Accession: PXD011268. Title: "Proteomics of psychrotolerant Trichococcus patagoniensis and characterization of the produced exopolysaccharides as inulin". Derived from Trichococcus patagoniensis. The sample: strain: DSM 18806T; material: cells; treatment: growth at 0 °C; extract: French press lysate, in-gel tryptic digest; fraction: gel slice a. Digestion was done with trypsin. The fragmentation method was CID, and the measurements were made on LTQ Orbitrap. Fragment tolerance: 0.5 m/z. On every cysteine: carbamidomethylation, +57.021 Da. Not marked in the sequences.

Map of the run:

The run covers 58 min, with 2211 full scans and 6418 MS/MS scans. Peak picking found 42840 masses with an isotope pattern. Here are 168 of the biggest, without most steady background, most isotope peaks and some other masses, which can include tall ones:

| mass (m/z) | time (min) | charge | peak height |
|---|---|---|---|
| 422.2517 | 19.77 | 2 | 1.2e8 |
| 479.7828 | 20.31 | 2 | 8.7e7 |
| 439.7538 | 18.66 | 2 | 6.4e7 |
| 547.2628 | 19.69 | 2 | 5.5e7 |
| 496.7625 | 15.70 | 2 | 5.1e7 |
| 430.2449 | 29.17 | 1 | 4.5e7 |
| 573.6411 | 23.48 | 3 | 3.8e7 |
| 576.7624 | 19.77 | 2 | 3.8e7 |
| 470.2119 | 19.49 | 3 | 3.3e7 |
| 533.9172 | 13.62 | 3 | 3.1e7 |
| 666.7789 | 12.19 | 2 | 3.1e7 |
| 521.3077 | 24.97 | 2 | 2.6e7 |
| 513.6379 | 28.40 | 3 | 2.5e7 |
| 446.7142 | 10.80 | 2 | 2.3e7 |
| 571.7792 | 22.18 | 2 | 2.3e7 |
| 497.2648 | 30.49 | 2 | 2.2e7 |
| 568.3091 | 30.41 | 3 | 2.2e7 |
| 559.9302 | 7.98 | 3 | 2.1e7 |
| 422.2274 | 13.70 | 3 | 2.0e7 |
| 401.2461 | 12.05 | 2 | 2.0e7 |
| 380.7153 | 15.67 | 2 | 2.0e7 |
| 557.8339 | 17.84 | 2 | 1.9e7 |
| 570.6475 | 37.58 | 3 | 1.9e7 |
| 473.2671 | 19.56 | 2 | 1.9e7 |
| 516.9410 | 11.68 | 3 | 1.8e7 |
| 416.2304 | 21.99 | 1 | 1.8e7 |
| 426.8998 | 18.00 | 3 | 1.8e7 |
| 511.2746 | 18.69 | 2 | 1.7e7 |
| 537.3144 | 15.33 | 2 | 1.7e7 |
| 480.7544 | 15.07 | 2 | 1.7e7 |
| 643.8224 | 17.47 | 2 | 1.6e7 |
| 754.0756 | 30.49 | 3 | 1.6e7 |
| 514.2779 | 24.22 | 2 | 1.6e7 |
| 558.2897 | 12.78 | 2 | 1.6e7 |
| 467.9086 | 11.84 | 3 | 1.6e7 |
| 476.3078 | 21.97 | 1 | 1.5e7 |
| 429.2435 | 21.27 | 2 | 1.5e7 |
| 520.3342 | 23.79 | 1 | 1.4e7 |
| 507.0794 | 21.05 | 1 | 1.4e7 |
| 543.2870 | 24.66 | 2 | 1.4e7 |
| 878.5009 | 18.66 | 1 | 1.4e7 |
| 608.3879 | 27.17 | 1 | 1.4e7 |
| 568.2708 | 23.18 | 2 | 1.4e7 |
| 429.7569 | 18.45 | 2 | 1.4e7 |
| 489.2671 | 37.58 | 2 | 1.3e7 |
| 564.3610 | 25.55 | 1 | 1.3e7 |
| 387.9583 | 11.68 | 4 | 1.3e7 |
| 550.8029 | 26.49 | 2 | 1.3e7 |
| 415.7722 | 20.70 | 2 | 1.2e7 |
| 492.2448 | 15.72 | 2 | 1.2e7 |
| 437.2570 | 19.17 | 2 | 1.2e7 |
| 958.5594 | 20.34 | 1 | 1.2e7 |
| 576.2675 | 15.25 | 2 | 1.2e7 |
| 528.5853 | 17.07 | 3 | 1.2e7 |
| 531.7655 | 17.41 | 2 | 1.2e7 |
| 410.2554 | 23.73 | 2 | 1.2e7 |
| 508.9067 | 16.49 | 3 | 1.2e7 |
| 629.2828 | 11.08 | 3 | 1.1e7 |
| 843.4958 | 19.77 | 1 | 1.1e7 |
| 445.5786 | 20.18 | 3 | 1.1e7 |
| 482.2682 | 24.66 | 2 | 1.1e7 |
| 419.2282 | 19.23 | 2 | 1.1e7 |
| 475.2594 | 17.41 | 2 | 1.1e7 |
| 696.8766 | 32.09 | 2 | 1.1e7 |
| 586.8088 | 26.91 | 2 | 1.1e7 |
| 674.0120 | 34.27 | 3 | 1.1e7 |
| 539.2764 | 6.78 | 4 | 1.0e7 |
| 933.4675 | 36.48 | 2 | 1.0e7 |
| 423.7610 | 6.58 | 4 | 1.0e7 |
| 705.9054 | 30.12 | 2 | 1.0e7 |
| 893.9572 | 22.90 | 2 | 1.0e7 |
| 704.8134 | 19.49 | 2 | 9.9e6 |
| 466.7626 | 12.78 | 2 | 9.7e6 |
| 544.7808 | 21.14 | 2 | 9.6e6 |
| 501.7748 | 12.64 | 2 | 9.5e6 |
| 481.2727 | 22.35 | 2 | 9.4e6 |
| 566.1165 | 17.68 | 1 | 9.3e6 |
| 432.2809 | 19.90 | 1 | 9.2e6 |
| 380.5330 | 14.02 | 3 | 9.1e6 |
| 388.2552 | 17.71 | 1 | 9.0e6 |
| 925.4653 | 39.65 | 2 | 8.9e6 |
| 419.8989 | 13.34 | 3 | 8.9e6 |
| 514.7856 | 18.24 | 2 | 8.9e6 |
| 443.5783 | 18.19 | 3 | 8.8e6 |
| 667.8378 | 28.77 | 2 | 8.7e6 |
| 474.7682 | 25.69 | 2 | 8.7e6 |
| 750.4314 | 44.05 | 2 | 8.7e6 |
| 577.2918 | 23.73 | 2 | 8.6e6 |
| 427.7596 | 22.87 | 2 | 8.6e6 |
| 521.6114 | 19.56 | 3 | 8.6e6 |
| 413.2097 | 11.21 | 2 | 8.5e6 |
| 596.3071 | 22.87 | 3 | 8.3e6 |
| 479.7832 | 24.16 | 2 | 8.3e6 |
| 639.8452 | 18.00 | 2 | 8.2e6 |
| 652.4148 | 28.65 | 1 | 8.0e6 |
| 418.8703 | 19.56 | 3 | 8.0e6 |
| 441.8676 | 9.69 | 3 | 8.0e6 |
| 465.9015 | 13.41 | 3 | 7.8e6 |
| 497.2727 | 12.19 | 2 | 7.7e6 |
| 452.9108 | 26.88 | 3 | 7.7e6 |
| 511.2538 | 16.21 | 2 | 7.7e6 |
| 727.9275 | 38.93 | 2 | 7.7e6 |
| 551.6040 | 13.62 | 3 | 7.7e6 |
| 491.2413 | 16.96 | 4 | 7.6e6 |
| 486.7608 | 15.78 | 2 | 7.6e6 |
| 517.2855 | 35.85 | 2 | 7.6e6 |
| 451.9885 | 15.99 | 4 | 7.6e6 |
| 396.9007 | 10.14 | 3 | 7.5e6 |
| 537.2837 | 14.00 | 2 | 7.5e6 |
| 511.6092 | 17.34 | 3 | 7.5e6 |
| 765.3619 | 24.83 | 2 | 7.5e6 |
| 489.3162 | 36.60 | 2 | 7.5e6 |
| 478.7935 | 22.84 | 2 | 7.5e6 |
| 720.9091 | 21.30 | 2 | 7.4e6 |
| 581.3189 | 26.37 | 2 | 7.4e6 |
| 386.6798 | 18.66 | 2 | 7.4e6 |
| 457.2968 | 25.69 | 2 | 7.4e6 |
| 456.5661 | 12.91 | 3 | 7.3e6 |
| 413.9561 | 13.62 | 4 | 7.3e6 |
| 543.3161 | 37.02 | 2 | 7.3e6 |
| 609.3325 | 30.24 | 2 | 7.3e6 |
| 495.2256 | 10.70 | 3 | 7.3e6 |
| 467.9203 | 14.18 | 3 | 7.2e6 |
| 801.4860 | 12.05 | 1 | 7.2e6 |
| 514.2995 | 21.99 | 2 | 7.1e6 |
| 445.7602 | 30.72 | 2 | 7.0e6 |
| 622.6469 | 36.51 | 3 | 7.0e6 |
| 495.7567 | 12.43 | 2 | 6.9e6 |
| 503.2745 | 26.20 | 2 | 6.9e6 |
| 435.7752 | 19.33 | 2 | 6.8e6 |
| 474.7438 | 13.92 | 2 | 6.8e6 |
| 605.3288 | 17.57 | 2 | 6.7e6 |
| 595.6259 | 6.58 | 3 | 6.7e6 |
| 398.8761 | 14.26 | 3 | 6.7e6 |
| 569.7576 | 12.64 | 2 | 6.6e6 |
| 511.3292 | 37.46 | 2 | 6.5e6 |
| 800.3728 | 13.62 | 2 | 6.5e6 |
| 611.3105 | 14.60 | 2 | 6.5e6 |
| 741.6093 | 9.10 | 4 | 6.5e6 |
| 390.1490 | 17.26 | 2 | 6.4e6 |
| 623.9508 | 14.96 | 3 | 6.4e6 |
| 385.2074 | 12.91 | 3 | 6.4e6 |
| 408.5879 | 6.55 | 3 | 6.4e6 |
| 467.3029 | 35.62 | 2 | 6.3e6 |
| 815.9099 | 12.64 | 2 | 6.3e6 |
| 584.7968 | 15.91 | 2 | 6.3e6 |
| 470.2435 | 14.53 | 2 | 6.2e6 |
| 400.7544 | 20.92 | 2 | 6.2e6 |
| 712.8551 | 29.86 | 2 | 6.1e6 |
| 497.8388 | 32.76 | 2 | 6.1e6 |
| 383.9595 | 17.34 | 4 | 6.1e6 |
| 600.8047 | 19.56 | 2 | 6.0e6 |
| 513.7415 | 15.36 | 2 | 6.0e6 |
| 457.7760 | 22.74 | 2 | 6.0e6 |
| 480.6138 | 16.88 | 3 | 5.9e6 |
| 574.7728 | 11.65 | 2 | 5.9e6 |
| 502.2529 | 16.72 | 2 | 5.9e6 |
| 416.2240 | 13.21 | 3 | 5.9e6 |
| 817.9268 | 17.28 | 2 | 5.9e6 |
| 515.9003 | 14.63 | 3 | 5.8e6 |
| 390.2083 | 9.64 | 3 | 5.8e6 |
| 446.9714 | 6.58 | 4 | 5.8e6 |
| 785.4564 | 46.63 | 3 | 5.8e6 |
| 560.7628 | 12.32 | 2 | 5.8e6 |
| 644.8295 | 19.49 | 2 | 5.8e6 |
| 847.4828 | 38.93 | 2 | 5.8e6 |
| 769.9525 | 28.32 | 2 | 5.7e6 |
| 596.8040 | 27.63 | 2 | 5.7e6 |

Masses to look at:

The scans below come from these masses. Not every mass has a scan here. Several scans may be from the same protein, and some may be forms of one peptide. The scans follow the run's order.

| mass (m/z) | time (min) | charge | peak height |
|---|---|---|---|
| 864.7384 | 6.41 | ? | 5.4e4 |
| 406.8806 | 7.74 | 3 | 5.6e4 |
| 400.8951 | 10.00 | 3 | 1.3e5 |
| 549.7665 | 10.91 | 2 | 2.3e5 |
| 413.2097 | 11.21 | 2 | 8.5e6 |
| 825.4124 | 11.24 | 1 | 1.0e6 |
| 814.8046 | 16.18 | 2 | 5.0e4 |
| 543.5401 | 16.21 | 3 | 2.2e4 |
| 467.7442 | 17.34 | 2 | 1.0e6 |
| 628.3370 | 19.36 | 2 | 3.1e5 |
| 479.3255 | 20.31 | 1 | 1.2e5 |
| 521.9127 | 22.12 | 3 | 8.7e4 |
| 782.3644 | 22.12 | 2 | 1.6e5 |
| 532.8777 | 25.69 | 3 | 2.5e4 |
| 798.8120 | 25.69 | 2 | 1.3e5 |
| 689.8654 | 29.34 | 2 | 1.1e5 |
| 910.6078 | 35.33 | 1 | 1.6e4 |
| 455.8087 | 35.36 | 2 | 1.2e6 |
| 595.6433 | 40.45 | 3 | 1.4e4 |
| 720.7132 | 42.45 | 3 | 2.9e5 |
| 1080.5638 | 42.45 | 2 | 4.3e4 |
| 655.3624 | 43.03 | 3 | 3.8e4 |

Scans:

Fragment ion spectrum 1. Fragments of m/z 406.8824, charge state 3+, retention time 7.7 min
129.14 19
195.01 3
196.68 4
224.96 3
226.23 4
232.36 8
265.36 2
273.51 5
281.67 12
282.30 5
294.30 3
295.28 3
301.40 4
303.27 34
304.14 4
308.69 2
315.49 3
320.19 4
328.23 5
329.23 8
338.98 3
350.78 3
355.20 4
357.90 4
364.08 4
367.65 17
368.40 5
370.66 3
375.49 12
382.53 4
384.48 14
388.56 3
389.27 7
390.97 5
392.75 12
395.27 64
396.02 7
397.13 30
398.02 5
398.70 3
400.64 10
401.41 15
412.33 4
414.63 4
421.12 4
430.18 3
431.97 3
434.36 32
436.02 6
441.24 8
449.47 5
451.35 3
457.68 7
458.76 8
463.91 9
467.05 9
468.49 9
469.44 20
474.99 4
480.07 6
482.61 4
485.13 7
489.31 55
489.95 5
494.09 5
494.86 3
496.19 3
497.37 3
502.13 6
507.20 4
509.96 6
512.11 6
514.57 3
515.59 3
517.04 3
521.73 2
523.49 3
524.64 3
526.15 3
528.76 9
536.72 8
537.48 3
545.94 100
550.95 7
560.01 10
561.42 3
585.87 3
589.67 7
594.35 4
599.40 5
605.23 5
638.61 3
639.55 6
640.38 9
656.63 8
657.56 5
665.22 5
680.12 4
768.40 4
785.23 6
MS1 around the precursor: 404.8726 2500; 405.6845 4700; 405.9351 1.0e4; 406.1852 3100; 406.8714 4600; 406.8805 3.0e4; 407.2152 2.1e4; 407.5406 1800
Candidate: KINEGDKMAGR
Match confidence: 99%
Protein: DNA-directed RNA polymerase subunit beta (rpoB, A0A2T5IJE2)
Marked peaks:
- 545.94: y10 2+
- 489.31: y9 2+
- 303.27: y3
- 434.36: y4
- 367.65: y7 2+
- 384.48: b7-H2O 2+
- 281.67: y5 2+
- 468.49: b4-NH3
- 232.36: y2
- 329.23: b6 2+
- 458.76: b8 2+

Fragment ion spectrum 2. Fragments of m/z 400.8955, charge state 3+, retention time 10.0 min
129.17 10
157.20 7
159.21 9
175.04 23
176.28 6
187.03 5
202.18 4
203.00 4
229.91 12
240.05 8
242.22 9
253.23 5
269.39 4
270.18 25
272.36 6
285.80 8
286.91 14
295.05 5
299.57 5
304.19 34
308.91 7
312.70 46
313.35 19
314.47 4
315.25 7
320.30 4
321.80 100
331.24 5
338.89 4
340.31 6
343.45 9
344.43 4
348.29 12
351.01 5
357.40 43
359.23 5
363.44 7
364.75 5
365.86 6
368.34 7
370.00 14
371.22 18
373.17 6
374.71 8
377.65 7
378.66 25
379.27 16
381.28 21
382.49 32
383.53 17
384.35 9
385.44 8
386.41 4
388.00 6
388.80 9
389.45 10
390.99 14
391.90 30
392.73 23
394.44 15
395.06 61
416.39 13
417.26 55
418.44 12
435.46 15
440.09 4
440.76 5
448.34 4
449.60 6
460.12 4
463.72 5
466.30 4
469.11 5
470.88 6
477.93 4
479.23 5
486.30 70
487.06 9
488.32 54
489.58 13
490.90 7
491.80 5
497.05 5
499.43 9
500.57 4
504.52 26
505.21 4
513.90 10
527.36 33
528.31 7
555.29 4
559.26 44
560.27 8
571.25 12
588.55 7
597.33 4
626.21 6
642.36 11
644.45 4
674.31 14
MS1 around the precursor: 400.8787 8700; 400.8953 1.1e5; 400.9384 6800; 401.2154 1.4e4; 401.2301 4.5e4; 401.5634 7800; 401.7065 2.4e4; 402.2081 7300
Candidate: RIEKDAALER
Match confidence: 99%
Protein: ATP-dependent Clp protease ATP-binding subunit ClpE (C8U37_10190, A0A2T5IR01)
Marked peaks:
- 321.80: b5 2+
- 395.06: precursor-H2O 3+
- 417.26: y3
- 488.32: y4
- 312.70: b5-H2O 2+
- 559.26: y5
- 357.40: b6 2+
- 304.19: y2
- 527.36: b4
- 270.18: b2
- 175.04: y1
- 381.28: b3-H2O
- 371.22: a3
- 674.31: y6
- 418.44: y3 isotope
- 642.36: b5
- 513.90: b9 2+ or y9-H2O 2+
- 129.17: a1
- 242.22: a2
- 560.27: y5 isotope
- 528.31: b4 isotope
- 466.30: y8 2+

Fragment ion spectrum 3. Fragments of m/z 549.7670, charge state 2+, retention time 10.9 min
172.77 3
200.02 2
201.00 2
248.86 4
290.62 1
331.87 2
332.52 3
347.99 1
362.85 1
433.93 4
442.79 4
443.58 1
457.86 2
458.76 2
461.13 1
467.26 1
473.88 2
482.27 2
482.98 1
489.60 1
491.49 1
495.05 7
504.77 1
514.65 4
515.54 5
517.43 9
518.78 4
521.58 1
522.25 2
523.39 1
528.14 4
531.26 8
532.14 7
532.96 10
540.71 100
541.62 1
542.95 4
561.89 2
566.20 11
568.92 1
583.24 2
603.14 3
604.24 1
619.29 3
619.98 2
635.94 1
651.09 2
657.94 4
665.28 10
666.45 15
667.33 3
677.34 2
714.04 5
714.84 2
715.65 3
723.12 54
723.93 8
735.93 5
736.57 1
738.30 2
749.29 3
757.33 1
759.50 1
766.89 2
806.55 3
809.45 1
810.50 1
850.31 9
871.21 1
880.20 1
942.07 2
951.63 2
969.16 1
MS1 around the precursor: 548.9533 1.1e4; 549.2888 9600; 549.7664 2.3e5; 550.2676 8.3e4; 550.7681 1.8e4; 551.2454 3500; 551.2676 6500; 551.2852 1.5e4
Candidate: M[+15.9949]TNAVAYGQK
Match confidence: 99%
Protein: Vitamin B12-dependent ribonucleotide reductase (C8U37_11010, A0A2T5IJT7)
Marked peaks:
- 540.71: precursor-H2O 2+
- 566.20: y5
- 532.96: b5
- 665.28: y6
- 850.31: y8
- 495.05: y4
- 248.86: b2
- 433.93: b4
- 749.29: b7-H2O
- 331.87: y3

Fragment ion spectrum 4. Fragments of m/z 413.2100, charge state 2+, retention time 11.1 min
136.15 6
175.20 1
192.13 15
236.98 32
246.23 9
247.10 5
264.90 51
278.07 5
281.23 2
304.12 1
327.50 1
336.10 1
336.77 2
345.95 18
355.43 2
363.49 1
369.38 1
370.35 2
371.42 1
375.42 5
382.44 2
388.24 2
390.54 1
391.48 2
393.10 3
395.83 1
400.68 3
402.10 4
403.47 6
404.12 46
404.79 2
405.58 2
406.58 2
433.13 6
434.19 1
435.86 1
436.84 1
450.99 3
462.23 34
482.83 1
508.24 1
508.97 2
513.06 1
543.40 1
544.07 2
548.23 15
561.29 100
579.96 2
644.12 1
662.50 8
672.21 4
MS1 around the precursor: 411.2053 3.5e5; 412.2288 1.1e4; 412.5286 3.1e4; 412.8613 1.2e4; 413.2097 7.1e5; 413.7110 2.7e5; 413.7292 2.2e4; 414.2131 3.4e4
Candidate: YTVSEAR
Match confidence: 99%
Protein: DNA-directed RNA polymerase subunit beta (rpoB, A0A2T5IJE2)
Marked peaks:
- 561.29: y5
- 264.90: b2
- 404.12: precursor-H2O 2+
- 462.23: y4
- 236.98: a2
- 345.95: b3-H2O
- 246.23: y2
- 662.50: y6
- 433.13: b4-H2O
- 375.42: y3
- 434.19: b4-H2O isotope

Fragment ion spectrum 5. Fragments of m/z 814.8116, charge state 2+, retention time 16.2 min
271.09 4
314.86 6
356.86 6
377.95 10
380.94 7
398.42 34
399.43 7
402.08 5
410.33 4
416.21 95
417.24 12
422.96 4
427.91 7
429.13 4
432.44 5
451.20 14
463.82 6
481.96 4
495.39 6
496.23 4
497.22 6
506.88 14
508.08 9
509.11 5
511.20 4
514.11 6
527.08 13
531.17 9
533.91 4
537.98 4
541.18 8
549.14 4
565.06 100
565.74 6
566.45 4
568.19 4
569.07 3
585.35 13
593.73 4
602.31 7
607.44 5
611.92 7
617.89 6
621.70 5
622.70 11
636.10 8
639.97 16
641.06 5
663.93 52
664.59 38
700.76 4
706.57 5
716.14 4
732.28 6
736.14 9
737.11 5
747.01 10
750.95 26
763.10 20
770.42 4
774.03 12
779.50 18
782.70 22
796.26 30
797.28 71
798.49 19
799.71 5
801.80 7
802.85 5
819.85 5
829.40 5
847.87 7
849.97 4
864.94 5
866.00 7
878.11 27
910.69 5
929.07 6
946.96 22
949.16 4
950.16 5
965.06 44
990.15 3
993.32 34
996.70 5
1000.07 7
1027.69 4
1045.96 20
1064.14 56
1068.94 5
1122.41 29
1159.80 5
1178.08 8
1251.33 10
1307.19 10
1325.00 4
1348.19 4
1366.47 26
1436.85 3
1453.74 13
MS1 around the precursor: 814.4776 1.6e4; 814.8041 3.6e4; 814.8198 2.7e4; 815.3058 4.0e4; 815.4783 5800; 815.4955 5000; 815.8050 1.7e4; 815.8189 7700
Candidate: DM[+15.9949]DEEDDVVNM[+15.9949]ER
Match confidence: 99%
Protein: DNA-directed RNA polymerase subunit beta (rpoB, A0A2T5IJE2)
Marked peaks:
- 565.06: y4
- 1064.14: b9
- 663.93: y5
- 965.06: b8
- 993.32: y8
- 1122.41: y9
- 878.11: y7
- 750.95: b6
- 1366.47: y11
- 946.96: b8-H2O
- 763.10: y6
- 1045.96: b9-H2O
- 451.20: y3
- 506.88: b4
- 1307.19: b11-H2O
- 377.95: b3
- 1251.33: y10
- 1178.08: b10
- 636.10: b5
- 866.00: b7
- 617.89: b5-H2O

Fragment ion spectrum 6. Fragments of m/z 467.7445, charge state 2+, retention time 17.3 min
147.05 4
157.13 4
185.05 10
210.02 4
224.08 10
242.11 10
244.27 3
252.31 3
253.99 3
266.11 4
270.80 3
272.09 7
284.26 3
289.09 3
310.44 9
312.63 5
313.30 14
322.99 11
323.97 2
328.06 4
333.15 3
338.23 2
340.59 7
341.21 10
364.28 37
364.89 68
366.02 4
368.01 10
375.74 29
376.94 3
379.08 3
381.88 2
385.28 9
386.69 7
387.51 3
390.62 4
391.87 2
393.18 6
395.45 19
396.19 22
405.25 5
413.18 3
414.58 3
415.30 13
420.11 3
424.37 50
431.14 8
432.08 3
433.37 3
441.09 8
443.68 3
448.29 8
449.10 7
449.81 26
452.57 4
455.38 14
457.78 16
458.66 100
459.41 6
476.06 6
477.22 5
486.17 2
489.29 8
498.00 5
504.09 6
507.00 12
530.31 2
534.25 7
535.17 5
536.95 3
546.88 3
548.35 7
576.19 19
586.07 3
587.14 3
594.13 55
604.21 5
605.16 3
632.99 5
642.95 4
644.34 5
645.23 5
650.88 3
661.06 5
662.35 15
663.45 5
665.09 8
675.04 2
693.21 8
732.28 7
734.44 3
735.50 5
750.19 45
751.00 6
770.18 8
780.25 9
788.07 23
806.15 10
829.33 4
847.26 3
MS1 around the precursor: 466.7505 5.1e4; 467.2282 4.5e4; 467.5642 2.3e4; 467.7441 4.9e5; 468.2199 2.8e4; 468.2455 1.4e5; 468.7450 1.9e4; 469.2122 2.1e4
Candidate: SPGVYFHK
Match confidence: 99%
Protein: DNA-directed RNA polymerase subunit beta (rpoB, A0A2T5IJE2)
Marked peaks:
- 458.66: precursor-H2O 2+
- 594.13: y4
- 424.37: y7 2+
- 750.19: y6
- 375.74: y6 2+
- 322.99: b4-H2O
- 224.08: b3-H2O
- 341.21: b4
- 185.05: b2
- 242.11: b3
- 431.14: y3
- 693.21: y5
- 504.09: b5
- 751.00: y6 isotope
- 147.05: y1
- 432.08: y3 isotope
- 847.26: y7
- 486.17: b5-H2O

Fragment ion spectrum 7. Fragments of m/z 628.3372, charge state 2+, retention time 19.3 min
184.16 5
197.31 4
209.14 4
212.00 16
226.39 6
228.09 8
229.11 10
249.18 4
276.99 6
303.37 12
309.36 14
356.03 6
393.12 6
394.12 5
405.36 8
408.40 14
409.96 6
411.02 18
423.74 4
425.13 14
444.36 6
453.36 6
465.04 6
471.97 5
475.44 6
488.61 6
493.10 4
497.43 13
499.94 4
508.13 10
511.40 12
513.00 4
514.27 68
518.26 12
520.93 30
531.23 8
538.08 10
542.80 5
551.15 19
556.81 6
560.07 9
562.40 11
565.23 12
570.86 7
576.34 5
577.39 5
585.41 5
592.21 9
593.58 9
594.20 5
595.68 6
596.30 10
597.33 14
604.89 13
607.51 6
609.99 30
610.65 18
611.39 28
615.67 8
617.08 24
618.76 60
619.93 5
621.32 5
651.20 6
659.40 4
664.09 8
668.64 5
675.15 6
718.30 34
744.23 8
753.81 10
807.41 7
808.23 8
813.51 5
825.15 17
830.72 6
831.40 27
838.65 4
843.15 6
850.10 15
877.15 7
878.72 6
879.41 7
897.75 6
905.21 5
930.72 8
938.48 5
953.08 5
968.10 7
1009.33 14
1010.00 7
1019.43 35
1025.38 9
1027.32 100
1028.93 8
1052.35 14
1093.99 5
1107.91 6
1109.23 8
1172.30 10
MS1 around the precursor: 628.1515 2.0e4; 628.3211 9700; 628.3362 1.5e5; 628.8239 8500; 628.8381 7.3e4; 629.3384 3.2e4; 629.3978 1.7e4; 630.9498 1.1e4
Candidate: NNPVLTGEAGVGK
Match confidence: 99%
Protein: ATP-dependent Clp protease ATP-binding subunit ClpE (C8U37_10190, A0A2T5IR01)
Marked peaks:
- 1027.32: y11
- 514.27: y11 2+
- 718.30: y8
- 520.93: b5-NH3
- 831.40: y9
- 617.08: y7
- 825.15: b8
- 212.00: b2-NH3
- 1052.35: b11
- 425.13: b4
- 1009.33: y11-H2O
- 229.11: b2
- 538.08: b5
- 560.07: y6
- 808.23: b8-NH3
- 621.32: b6-H2O

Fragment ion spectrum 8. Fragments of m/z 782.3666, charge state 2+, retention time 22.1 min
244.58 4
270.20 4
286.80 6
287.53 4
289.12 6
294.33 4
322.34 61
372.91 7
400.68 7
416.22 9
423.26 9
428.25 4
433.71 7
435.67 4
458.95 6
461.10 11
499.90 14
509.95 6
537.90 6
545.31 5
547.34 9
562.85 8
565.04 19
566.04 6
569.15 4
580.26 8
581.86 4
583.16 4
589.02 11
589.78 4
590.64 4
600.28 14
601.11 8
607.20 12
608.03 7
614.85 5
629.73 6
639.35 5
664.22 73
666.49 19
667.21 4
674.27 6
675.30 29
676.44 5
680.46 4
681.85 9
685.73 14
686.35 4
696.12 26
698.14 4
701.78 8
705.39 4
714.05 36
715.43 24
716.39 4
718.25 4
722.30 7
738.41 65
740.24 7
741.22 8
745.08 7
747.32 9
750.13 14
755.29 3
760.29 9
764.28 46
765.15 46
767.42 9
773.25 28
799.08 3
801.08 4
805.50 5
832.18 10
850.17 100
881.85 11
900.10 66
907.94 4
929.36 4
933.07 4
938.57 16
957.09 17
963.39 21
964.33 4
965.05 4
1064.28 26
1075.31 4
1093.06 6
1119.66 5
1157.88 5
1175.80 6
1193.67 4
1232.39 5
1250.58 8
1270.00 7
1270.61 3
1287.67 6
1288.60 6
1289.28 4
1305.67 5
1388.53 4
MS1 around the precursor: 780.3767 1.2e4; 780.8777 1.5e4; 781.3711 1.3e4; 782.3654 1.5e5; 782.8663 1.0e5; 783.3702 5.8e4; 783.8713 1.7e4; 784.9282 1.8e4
Candidate: VDVGETLADGPSM[+15.9949]EK
Match confidence: 99%
Protein: DNA-directed RNA polymerase subunit beta (rpoB, A0A2T5IJE2)
Marked peaks:
- 850.17: y8
- 664.22: y6
- 900.10: b9
- 714.05: b7
- 675.30: y13 2+
- 773.25: precursor-H2O 2+
- 1064.28: y10
- 696.12: b7-H2O
- 963.39: y9
- 957.09: b10
- 499.90: b5
- 607.20: y5
- 589.02: y5-H2O
- 832.18: y8-H2O
- 423.26: y3
- 1250.58: y12
- 509.95: y4
- 1232.39: y12-H2O
- 964.33: y9 isotope
- 583.16: b6-H2O

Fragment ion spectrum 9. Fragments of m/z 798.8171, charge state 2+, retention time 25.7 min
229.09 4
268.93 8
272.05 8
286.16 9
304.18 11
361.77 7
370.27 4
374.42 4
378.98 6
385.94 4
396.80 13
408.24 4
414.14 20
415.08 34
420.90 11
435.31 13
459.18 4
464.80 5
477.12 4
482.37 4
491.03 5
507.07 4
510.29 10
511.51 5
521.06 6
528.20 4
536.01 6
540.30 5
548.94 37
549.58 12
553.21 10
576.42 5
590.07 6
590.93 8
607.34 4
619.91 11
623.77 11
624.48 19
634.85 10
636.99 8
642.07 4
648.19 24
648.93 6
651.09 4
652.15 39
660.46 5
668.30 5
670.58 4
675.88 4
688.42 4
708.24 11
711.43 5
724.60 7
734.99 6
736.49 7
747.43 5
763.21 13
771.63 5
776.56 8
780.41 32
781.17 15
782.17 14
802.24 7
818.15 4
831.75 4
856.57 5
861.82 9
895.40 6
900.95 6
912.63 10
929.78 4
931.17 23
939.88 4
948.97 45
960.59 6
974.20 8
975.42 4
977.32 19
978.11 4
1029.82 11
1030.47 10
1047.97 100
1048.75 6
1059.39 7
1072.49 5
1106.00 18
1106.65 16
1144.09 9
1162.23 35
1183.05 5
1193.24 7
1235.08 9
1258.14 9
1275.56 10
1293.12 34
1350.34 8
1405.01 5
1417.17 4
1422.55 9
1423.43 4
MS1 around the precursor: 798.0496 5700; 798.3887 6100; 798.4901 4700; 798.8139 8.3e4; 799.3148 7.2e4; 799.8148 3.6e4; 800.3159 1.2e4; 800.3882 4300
Candidate: DMDEEDDVVNMER
Match confidence: 99%
Protein: DNA-directed RNA polymerase subunit beta (rpoB, A0A2T5IJE2)
Marked peaks:
- 1047.97: b9
- 948.97: b8
- 548.94: y4
- 1162.23: b10
- 1293.12: b11
- 648.19: y5
- 931.17: b8-H2O
- 977.32: y8
- 619.91: b5
- 304.18: y2
- 1144.09: b10-H2O
- 1235.08: y10
- 1350.34: y11
- 361.77: b3
- 734.99: b6
- 491.03: b4

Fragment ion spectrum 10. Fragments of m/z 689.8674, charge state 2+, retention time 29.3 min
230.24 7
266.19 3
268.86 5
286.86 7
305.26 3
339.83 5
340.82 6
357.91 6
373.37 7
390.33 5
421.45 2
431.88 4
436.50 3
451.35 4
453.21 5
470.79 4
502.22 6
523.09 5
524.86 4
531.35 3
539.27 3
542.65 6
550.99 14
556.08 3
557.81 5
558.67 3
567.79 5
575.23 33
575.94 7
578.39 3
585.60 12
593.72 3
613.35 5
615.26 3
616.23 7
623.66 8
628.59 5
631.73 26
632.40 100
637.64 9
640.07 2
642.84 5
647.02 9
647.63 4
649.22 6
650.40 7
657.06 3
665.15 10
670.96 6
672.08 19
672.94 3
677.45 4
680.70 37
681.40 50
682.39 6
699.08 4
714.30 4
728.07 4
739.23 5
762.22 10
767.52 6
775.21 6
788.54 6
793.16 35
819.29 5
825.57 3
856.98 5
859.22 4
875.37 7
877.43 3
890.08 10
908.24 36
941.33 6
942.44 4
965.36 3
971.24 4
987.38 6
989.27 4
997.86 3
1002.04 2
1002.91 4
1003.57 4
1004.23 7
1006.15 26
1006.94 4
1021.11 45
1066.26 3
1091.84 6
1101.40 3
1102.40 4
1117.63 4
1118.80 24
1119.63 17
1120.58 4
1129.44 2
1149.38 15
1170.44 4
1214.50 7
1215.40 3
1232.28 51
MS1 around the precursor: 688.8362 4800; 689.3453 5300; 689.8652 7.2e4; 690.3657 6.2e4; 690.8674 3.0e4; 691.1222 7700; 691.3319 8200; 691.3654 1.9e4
Candidate: DNGALDKYEIIK
Match confidence: 99%
Protein: DNA-directed RNA polymerase subunit beta (rpoB, A0A2T5IJE2)
Marked peaks:
- 632.40: y11 2+
- 1232.28: b11
- 1021.11: y8
- 680.70: precursor-H2O 2+
- 908.24: y7
- 793.16: y6
- 575.23: y10 2+
- 1006.15: b9
- 1149.38: y10
- 550.99: b10-H2O 2+
- 665.15: y5
- 647.02: y5-H2O
- 286.86: b3
- 775.21: y6-H2O
- 357.91: b4
- 340.82: b4-NH3
- 339.83: b4-H2O
- 268.86: b3-H2O
- 989.27: b9-NH3
- 859.22: b8-H2O

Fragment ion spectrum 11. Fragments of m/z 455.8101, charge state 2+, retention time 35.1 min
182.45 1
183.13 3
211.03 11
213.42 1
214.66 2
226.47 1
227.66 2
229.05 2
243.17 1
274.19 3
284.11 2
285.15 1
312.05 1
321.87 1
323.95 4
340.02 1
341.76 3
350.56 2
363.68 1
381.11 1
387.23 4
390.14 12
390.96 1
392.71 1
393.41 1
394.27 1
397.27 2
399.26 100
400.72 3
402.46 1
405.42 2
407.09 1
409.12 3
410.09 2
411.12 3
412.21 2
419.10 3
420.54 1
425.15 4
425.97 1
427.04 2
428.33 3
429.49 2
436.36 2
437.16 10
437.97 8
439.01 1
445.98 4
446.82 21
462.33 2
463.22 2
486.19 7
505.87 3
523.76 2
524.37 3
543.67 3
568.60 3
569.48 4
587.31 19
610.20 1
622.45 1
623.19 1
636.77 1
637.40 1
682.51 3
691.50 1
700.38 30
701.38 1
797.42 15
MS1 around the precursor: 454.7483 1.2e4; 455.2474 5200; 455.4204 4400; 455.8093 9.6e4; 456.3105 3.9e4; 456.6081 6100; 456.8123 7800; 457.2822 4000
Candidate: IPLTVLVR
Match confidence: 99%
Protein: DNA-directed RNA polymerase subunit beta (rpoB, A0A2T5IJE2)
Marked peaks:
- 399.26: y7 2+
- 700.38: y6
- 446.82: precursor-H2O 2+
- 587.31: y5
- 797.42: y7
- 390.14: y7-H2O 2+
- 211.03: b2
- 486.19: y4
- 425.15: b4
- 387.23: y3
- 524.37: b5
- 274.19: y2
- 183.13: a2
- 425.97: b4 isotope
- 701.38: y6 isotope

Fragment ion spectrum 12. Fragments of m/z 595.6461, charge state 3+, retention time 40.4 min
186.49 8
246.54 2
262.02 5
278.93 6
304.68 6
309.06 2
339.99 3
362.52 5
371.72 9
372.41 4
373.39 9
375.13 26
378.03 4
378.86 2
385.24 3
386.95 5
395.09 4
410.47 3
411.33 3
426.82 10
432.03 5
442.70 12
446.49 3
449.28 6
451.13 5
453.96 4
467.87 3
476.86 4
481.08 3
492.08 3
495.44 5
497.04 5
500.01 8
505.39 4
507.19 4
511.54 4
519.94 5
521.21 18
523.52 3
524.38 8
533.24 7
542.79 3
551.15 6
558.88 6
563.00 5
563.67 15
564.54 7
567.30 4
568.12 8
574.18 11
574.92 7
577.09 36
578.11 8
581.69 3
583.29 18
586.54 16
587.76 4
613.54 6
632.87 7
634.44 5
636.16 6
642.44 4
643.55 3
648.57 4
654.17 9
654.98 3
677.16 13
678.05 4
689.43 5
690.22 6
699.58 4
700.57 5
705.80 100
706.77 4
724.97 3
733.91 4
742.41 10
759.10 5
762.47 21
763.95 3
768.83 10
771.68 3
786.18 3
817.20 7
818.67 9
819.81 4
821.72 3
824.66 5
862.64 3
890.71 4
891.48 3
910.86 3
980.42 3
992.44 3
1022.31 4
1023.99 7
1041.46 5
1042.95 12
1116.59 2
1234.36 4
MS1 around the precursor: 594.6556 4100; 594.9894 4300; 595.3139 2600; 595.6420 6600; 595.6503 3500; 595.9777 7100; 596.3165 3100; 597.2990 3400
Candidate: M[+15.9949]NIGQVLELHLGM[+15.9949]AAR
Match confidence: 99%
Protein: DNA-directed RNA polymerase subunit beta (rpoB, A0A2T5IJE2)
Marked peaks:
- 705.80: y13 2+
- 375.13: b3
- 762.47: y14 2+
- 521.21: y5
- 563.67: y10 2+
- 677.16: y12 2+
- 442.70: y8 2+
- 262.02: b2
- 634.44: y6

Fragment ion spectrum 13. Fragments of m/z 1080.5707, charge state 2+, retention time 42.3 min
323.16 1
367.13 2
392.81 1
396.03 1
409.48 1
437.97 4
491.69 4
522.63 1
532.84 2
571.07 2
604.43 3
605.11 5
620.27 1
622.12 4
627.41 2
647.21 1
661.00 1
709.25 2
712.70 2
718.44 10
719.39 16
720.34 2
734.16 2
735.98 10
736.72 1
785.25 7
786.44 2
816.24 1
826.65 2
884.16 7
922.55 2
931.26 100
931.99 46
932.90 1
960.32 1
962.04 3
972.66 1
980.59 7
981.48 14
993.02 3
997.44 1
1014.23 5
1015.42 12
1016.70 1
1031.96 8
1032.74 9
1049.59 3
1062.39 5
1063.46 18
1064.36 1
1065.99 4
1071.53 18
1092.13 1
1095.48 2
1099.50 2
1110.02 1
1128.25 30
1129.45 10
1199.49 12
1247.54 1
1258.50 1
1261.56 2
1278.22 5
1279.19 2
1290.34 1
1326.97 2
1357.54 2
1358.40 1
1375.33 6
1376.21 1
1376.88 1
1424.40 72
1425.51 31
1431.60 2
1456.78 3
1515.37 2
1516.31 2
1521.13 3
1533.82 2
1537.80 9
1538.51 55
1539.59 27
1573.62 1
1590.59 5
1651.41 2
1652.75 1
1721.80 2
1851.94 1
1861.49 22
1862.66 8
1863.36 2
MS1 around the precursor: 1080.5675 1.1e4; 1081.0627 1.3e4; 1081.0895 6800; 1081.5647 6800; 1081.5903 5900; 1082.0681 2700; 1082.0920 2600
Candidate: QAVPLINPQAPFVGTGMEYK
Match confidence: 99%
Protein: DNA-directed RNA polymerase subunit beta (rpoB, A0A2T5IJE2)
Marked peaks:
- 931.26: y17 2+
- 1424.40: y13
- 1538.51: y14
- 1425.51: y13 isotope
- 1128.25: y10
- 1539.59: y14 isotope
- 1861.49: y17
- 1071.53: precursor-H2O 2+
- 719.39: b7-NH3
- 981.48: y18 2+
- 1015.42: b10-NH3
- 1199.49: y11
- 735.98: b7
- 718.44: b7-H2O
- 1862.66: y17 isotope
- 785.25: y7
- 884.16: y8
- 1375.33: b13
- 1590.59: b16
- 605.11: b6-NH3
- 622.12: b6
- 1357.54: b13-H2O
- 720.34: b7-NH3 isotope
- 712.70: y13 2+
- 1651.41: y15
- 1533.82: b15
- 786.44: y7 isotope
- 1358.40: b13-H2O isotope
- 1376.21: b13 isotope

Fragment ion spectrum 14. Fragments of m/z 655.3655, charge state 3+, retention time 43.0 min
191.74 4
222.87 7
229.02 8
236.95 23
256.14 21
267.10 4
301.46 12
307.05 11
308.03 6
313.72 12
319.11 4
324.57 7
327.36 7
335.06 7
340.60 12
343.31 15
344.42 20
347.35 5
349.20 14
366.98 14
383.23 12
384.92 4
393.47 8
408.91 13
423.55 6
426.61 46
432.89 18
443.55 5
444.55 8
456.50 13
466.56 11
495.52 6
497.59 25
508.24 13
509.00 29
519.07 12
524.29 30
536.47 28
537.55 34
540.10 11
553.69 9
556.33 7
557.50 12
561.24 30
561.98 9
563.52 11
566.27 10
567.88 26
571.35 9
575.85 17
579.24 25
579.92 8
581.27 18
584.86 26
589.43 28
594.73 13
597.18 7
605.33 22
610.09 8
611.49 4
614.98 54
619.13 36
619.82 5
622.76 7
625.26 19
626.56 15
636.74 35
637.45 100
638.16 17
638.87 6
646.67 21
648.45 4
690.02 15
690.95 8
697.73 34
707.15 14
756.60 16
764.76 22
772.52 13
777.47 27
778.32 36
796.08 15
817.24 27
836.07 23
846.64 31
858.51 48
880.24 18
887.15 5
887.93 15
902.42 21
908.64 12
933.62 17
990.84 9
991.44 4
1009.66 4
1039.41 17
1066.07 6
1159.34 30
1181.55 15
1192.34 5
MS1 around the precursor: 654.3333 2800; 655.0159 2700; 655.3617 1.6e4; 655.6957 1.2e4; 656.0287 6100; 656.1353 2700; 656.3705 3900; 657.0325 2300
Candidate: unknown

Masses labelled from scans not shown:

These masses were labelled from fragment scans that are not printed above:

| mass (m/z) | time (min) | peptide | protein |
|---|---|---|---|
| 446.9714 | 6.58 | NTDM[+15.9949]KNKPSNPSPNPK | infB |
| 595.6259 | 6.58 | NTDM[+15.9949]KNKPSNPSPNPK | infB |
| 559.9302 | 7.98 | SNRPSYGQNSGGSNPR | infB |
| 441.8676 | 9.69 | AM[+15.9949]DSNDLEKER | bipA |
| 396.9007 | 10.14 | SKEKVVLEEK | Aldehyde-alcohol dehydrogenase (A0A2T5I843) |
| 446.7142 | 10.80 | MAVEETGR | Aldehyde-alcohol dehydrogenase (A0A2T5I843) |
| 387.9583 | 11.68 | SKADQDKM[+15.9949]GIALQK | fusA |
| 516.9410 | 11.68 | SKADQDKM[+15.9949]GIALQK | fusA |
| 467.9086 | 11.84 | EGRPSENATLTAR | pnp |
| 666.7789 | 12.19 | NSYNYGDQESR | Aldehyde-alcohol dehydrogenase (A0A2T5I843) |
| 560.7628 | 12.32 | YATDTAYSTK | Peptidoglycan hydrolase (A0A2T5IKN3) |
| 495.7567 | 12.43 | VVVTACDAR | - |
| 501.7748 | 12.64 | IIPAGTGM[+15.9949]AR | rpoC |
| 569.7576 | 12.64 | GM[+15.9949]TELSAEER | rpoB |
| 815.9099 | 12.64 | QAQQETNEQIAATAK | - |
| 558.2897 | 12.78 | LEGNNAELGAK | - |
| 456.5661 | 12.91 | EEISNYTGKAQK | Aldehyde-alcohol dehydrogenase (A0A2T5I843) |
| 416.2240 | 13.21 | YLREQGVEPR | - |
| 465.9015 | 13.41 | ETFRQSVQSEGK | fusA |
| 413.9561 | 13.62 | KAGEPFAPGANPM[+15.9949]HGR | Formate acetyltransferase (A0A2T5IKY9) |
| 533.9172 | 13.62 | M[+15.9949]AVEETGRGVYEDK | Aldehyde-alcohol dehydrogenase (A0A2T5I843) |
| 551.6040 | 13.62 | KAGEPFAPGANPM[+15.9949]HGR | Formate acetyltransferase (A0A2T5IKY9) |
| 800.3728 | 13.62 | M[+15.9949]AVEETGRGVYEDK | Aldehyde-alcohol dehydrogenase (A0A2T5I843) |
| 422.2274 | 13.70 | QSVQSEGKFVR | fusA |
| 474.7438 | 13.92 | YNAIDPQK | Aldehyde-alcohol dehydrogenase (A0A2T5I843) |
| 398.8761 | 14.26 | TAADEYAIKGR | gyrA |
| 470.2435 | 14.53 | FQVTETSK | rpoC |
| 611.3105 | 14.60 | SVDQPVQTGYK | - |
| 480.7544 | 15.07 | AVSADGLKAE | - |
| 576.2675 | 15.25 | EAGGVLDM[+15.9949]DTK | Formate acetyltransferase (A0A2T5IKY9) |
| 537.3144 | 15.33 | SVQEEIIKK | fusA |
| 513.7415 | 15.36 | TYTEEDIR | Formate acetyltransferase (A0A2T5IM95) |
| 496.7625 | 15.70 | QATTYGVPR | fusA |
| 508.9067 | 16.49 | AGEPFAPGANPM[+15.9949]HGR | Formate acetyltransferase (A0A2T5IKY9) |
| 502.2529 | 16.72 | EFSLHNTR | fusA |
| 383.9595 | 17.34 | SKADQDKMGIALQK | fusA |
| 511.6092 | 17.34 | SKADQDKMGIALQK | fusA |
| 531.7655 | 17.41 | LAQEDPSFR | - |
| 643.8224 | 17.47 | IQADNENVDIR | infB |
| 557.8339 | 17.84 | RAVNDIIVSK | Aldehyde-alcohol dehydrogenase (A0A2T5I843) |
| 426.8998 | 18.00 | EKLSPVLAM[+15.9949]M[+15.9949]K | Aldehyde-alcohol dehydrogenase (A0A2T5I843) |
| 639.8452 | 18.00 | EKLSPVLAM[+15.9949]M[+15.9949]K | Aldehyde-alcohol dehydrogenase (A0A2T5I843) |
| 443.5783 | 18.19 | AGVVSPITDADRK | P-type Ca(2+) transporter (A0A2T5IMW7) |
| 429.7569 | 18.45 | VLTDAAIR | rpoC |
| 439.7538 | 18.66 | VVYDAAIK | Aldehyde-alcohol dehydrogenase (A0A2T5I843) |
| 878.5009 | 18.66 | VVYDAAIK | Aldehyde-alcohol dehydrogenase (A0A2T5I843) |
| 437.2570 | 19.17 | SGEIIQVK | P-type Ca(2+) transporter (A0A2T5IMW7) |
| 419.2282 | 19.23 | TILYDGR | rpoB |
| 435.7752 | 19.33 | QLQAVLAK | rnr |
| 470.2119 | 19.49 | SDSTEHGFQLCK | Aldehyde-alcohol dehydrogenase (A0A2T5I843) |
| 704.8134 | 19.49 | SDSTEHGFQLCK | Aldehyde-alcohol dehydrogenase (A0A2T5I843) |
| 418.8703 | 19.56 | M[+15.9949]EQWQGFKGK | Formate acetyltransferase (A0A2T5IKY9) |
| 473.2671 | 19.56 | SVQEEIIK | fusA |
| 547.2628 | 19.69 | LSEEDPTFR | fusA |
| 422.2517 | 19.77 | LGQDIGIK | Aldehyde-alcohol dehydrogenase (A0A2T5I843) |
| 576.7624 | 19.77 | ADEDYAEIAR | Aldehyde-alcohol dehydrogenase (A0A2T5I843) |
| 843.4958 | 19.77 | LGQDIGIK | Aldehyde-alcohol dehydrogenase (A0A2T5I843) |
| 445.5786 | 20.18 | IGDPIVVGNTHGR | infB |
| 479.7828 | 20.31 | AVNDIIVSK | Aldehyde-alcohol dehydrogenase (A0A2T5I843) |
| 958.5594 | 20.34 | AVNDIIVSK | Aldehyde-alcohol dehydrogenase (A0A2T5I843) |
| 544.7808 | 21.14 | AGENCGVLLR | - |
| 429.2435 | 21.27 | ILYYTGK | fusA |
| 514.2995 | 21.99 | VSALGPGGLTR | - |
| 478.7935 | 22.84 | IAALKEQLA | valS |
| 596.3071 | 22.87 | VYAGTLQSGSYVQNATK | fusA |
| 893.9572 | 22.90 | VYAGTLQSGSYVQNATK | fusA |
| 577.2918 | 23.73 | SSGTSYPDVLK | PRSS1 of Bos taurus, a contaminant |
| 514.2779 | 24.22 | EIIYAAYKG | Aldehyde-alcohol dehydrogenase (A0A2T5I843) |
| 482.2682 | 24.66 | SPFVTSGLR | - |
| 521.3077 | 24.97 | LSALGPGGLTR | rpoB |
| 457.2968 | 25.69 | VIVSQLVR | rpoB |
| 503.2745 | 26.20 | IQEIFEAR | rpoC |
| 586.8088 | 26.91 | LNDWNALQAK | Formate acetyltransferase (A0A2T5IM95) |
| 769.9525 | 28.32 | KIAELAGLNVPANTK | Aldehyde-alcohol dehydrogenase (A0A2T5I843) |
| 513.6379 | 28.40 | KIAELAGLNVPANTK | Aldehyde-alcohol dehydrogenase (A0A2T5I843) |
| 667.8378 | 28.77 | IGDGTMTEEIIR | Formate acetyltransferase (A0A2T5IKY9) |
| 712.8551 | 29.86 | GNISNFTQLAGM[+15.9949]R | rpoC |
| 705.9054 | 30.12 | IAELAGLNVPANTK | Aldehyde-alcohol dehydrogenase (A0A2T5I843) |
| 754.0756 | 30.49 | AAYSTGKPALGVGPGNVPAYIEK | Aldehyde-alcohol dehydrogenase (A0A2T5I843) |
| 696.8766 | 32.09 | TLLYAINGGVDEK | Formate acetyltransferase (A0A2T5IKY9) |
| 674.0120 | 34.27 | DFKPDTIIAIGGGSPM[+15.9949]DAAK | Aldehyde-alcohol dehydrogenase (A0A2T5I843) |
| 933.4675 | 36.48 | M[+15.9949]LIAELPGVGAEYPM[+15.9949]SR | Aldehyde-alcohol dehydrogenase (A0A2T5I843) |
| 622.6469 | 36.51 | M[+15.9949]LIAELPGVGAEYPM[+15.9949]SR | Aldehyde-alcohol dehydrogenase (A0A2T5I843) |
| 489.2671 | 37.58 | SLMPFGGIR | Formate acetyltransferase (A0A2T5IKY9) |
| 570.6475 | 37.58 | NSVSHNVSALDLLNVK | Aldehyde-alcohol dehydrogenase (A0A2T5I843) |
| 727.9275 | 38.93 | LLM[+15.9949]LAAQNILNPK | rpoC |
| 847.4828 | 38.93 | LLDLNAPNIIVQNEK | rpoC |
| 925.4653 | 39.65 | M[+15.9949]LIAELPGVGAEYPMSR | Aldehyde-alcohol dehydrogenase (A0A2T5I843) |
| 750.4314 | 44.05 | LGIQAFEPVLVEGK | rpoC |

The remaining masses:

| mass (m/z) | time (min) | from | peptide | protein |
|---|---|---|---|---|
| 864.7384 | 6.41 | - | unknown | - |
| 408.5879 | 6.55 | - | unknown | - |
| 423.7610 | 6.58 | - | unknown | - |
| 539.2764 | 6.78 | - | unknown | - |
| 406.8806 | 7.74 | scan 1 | KINEGDKMAGR | rpoB |
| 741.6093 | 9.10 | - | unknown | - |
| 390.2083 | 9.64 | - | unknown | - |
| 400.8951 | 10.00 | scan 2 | RIEKDAALER | ATP-dependent Clp protease ATP-binding subunit ClpE (A0A2T5IR01) |
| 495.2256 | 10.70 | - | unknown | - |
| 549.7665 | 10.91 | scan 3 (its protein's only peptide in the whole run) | M[+15.9949]TNAVAYGQK | Vitamin B12-dependent ribonucleotide reductase (A0A2T5IJT7) (rests on one peptide) |
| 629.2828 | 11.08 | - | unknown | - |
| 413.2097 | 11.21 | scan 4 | YTVSEAR | rpoB |
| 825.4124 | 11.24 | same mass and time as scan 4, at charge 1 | YTVSEAR | rpoB |
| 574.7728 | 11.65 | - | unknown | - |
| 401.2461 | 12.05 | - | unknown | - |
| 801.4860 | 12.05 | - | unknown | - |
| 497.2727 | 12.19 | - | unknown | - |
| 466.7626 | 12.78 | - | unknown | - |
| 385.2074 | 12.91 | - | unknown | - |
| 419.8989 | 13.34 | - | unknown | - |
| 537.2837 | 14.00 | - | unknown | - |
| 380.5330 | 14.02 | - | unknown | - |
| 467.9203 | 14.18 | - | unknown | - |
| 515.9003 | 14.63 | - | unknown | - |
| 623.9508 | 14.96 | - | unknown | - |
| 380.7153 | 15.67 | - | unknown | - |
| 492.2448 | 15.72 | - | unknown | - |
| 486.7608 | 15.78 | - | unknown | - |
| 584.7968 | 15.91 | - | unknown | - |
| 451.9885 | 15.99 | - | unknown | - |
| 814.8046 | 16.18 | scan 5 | DM[+15.9949]DEEDDVVNM[+15.9949]ER | rpoB |
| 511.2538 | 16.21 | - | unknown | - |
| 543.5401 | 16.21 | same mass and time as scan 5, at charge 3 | DM[+15.9949]DEEDDVVNM[+15.9949]ER | rpoB |
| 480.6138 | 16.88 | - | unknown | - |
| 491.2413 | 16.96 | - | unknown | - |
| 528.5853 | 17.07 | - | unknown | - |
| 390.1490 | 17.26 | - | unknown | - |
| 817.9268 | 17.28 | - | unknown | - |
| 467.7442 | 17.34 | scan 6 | SPGVYFHK | rpoB |
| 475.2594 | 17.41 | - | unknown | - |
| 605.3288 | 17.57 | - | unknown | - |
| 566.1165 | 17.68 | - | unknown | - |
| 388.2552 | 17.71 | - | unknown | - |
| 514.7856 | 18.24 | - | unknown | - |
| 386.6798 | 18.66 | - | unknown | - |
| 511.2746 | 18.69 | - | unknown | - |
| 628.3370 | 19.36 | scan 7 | NNPVLTGEAGVGK | ATP-dependent Clp protease ATP-binding subunit ClpE (A0A2T5IR01) |
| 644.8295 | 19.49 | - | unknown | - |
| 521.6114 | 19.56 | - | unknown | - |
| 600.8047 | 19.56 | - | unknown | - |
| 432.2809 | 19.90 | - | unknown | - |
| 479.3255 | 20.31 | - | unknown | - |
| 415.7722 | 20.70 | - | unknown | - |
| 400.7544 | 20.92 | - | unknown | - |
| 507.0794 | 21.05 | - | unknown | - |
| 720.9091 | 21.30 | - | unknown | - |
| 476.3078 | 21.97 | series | probably an ethoxylated polymer, one of a series with steps of C2H4O | - |
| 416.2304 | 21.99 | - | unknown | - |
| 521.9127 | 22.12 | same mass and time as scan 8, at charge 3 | VDVGETLADGPSM[+15.9949]EK | rpoB |
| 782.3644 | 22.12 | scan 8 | VDVGETLADGPSM[+15.9949]EK | rpoB |
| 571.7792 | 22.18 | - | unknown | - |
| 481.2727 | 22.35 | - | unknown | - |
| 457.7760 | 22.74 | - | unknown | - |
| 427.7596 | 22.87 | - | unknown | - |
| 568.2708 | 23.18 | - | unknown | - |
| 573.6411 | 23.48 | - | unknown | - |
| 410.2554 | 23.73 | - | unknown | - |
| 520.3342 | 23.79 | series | probably an ethoxylated polymer, one of a series with steps of C2H4O | - |
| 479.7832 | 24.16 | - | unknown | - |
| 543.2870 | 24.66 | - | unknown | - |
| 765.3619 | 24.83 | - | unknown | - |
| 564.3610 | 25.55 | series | probably an ethoxylated polymer, one of a series with steps of C2H4O | - |
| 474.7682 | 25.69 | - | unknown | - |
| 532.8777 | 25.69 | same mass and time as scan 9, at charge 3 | DMDEEDDVVNMER | rpoB |
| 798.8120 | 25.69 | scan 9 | DMDEEDDVVNMER | rpoB |
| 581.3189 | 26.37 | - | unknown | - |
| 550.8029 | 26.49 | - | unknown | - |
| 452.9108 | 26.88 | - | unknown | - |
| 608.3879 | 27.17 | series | probably an ethoxylated polymer, one of a series with steps of C2H4O | - |
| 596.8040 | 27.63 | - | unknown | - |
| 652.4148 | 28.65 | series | probably an ethoxylated polymer, one of a series with steps of C2H4O | - |
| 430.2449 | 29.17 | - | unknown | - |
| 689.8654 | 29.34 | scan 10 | DNGALDKYEIIK | rpoB |
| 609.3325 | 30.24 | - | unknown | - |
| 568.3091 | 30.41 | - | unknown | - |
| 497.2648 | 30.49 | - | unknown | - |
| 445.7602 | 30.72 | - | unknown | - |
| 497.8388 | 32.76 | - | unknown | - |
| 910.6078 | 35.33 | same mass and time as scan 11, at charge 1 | IPLTVLVR | rpoB |
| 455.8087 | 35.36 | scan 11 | IPLTVLVR | rpoB |
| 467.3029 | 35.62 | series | probably an ethoxylated polymer, one of a series with steps of C2H4O | - |
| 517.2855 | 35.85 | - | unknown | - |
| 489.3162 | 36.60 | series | probably an ethoxylated polymer, one of a series with steps of C2H4O | - |
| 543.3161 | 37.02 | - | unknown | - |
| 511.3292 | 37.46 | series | probably an ethoxylated polymer, one of a series with steps of C2H4O | - |
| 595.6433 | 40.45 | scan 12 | M[+15.9949]NIGQVLELHLGM[+15.9949]AAR | rpoB |
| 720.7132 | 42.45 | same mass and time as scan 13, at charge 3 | QAVPLINPQAPFVGTGMEYK | rpoB |
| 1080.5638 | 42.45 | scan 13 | QAVPLINPQAPFVGTGMEYK | rpoB |
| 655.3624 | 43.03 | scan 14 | unknown | - |
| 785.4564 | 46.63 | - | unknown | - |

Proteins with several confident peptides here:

- Scans 1, 4, 5, 6, 8, 9, 10, 11, 12 and 13: 9 peptides of DNA-directed RNA polymerase subunit beta (rpoB, A0A2T5IJE2). These scans cover residues 76-82, 141-148, 190-197, 650-669, 699-710, 732-746, 914-924, 962-977 and 1152-1164 of its 1175 residues.
- Scans 2 and 7: 2 peptides of ATP-dependent Clp protease ATP-binding subunit ClpE (C8U37_10190, A0A2T5IR01). These scans cover residues 137-149 and 257-266 of its 732 residues.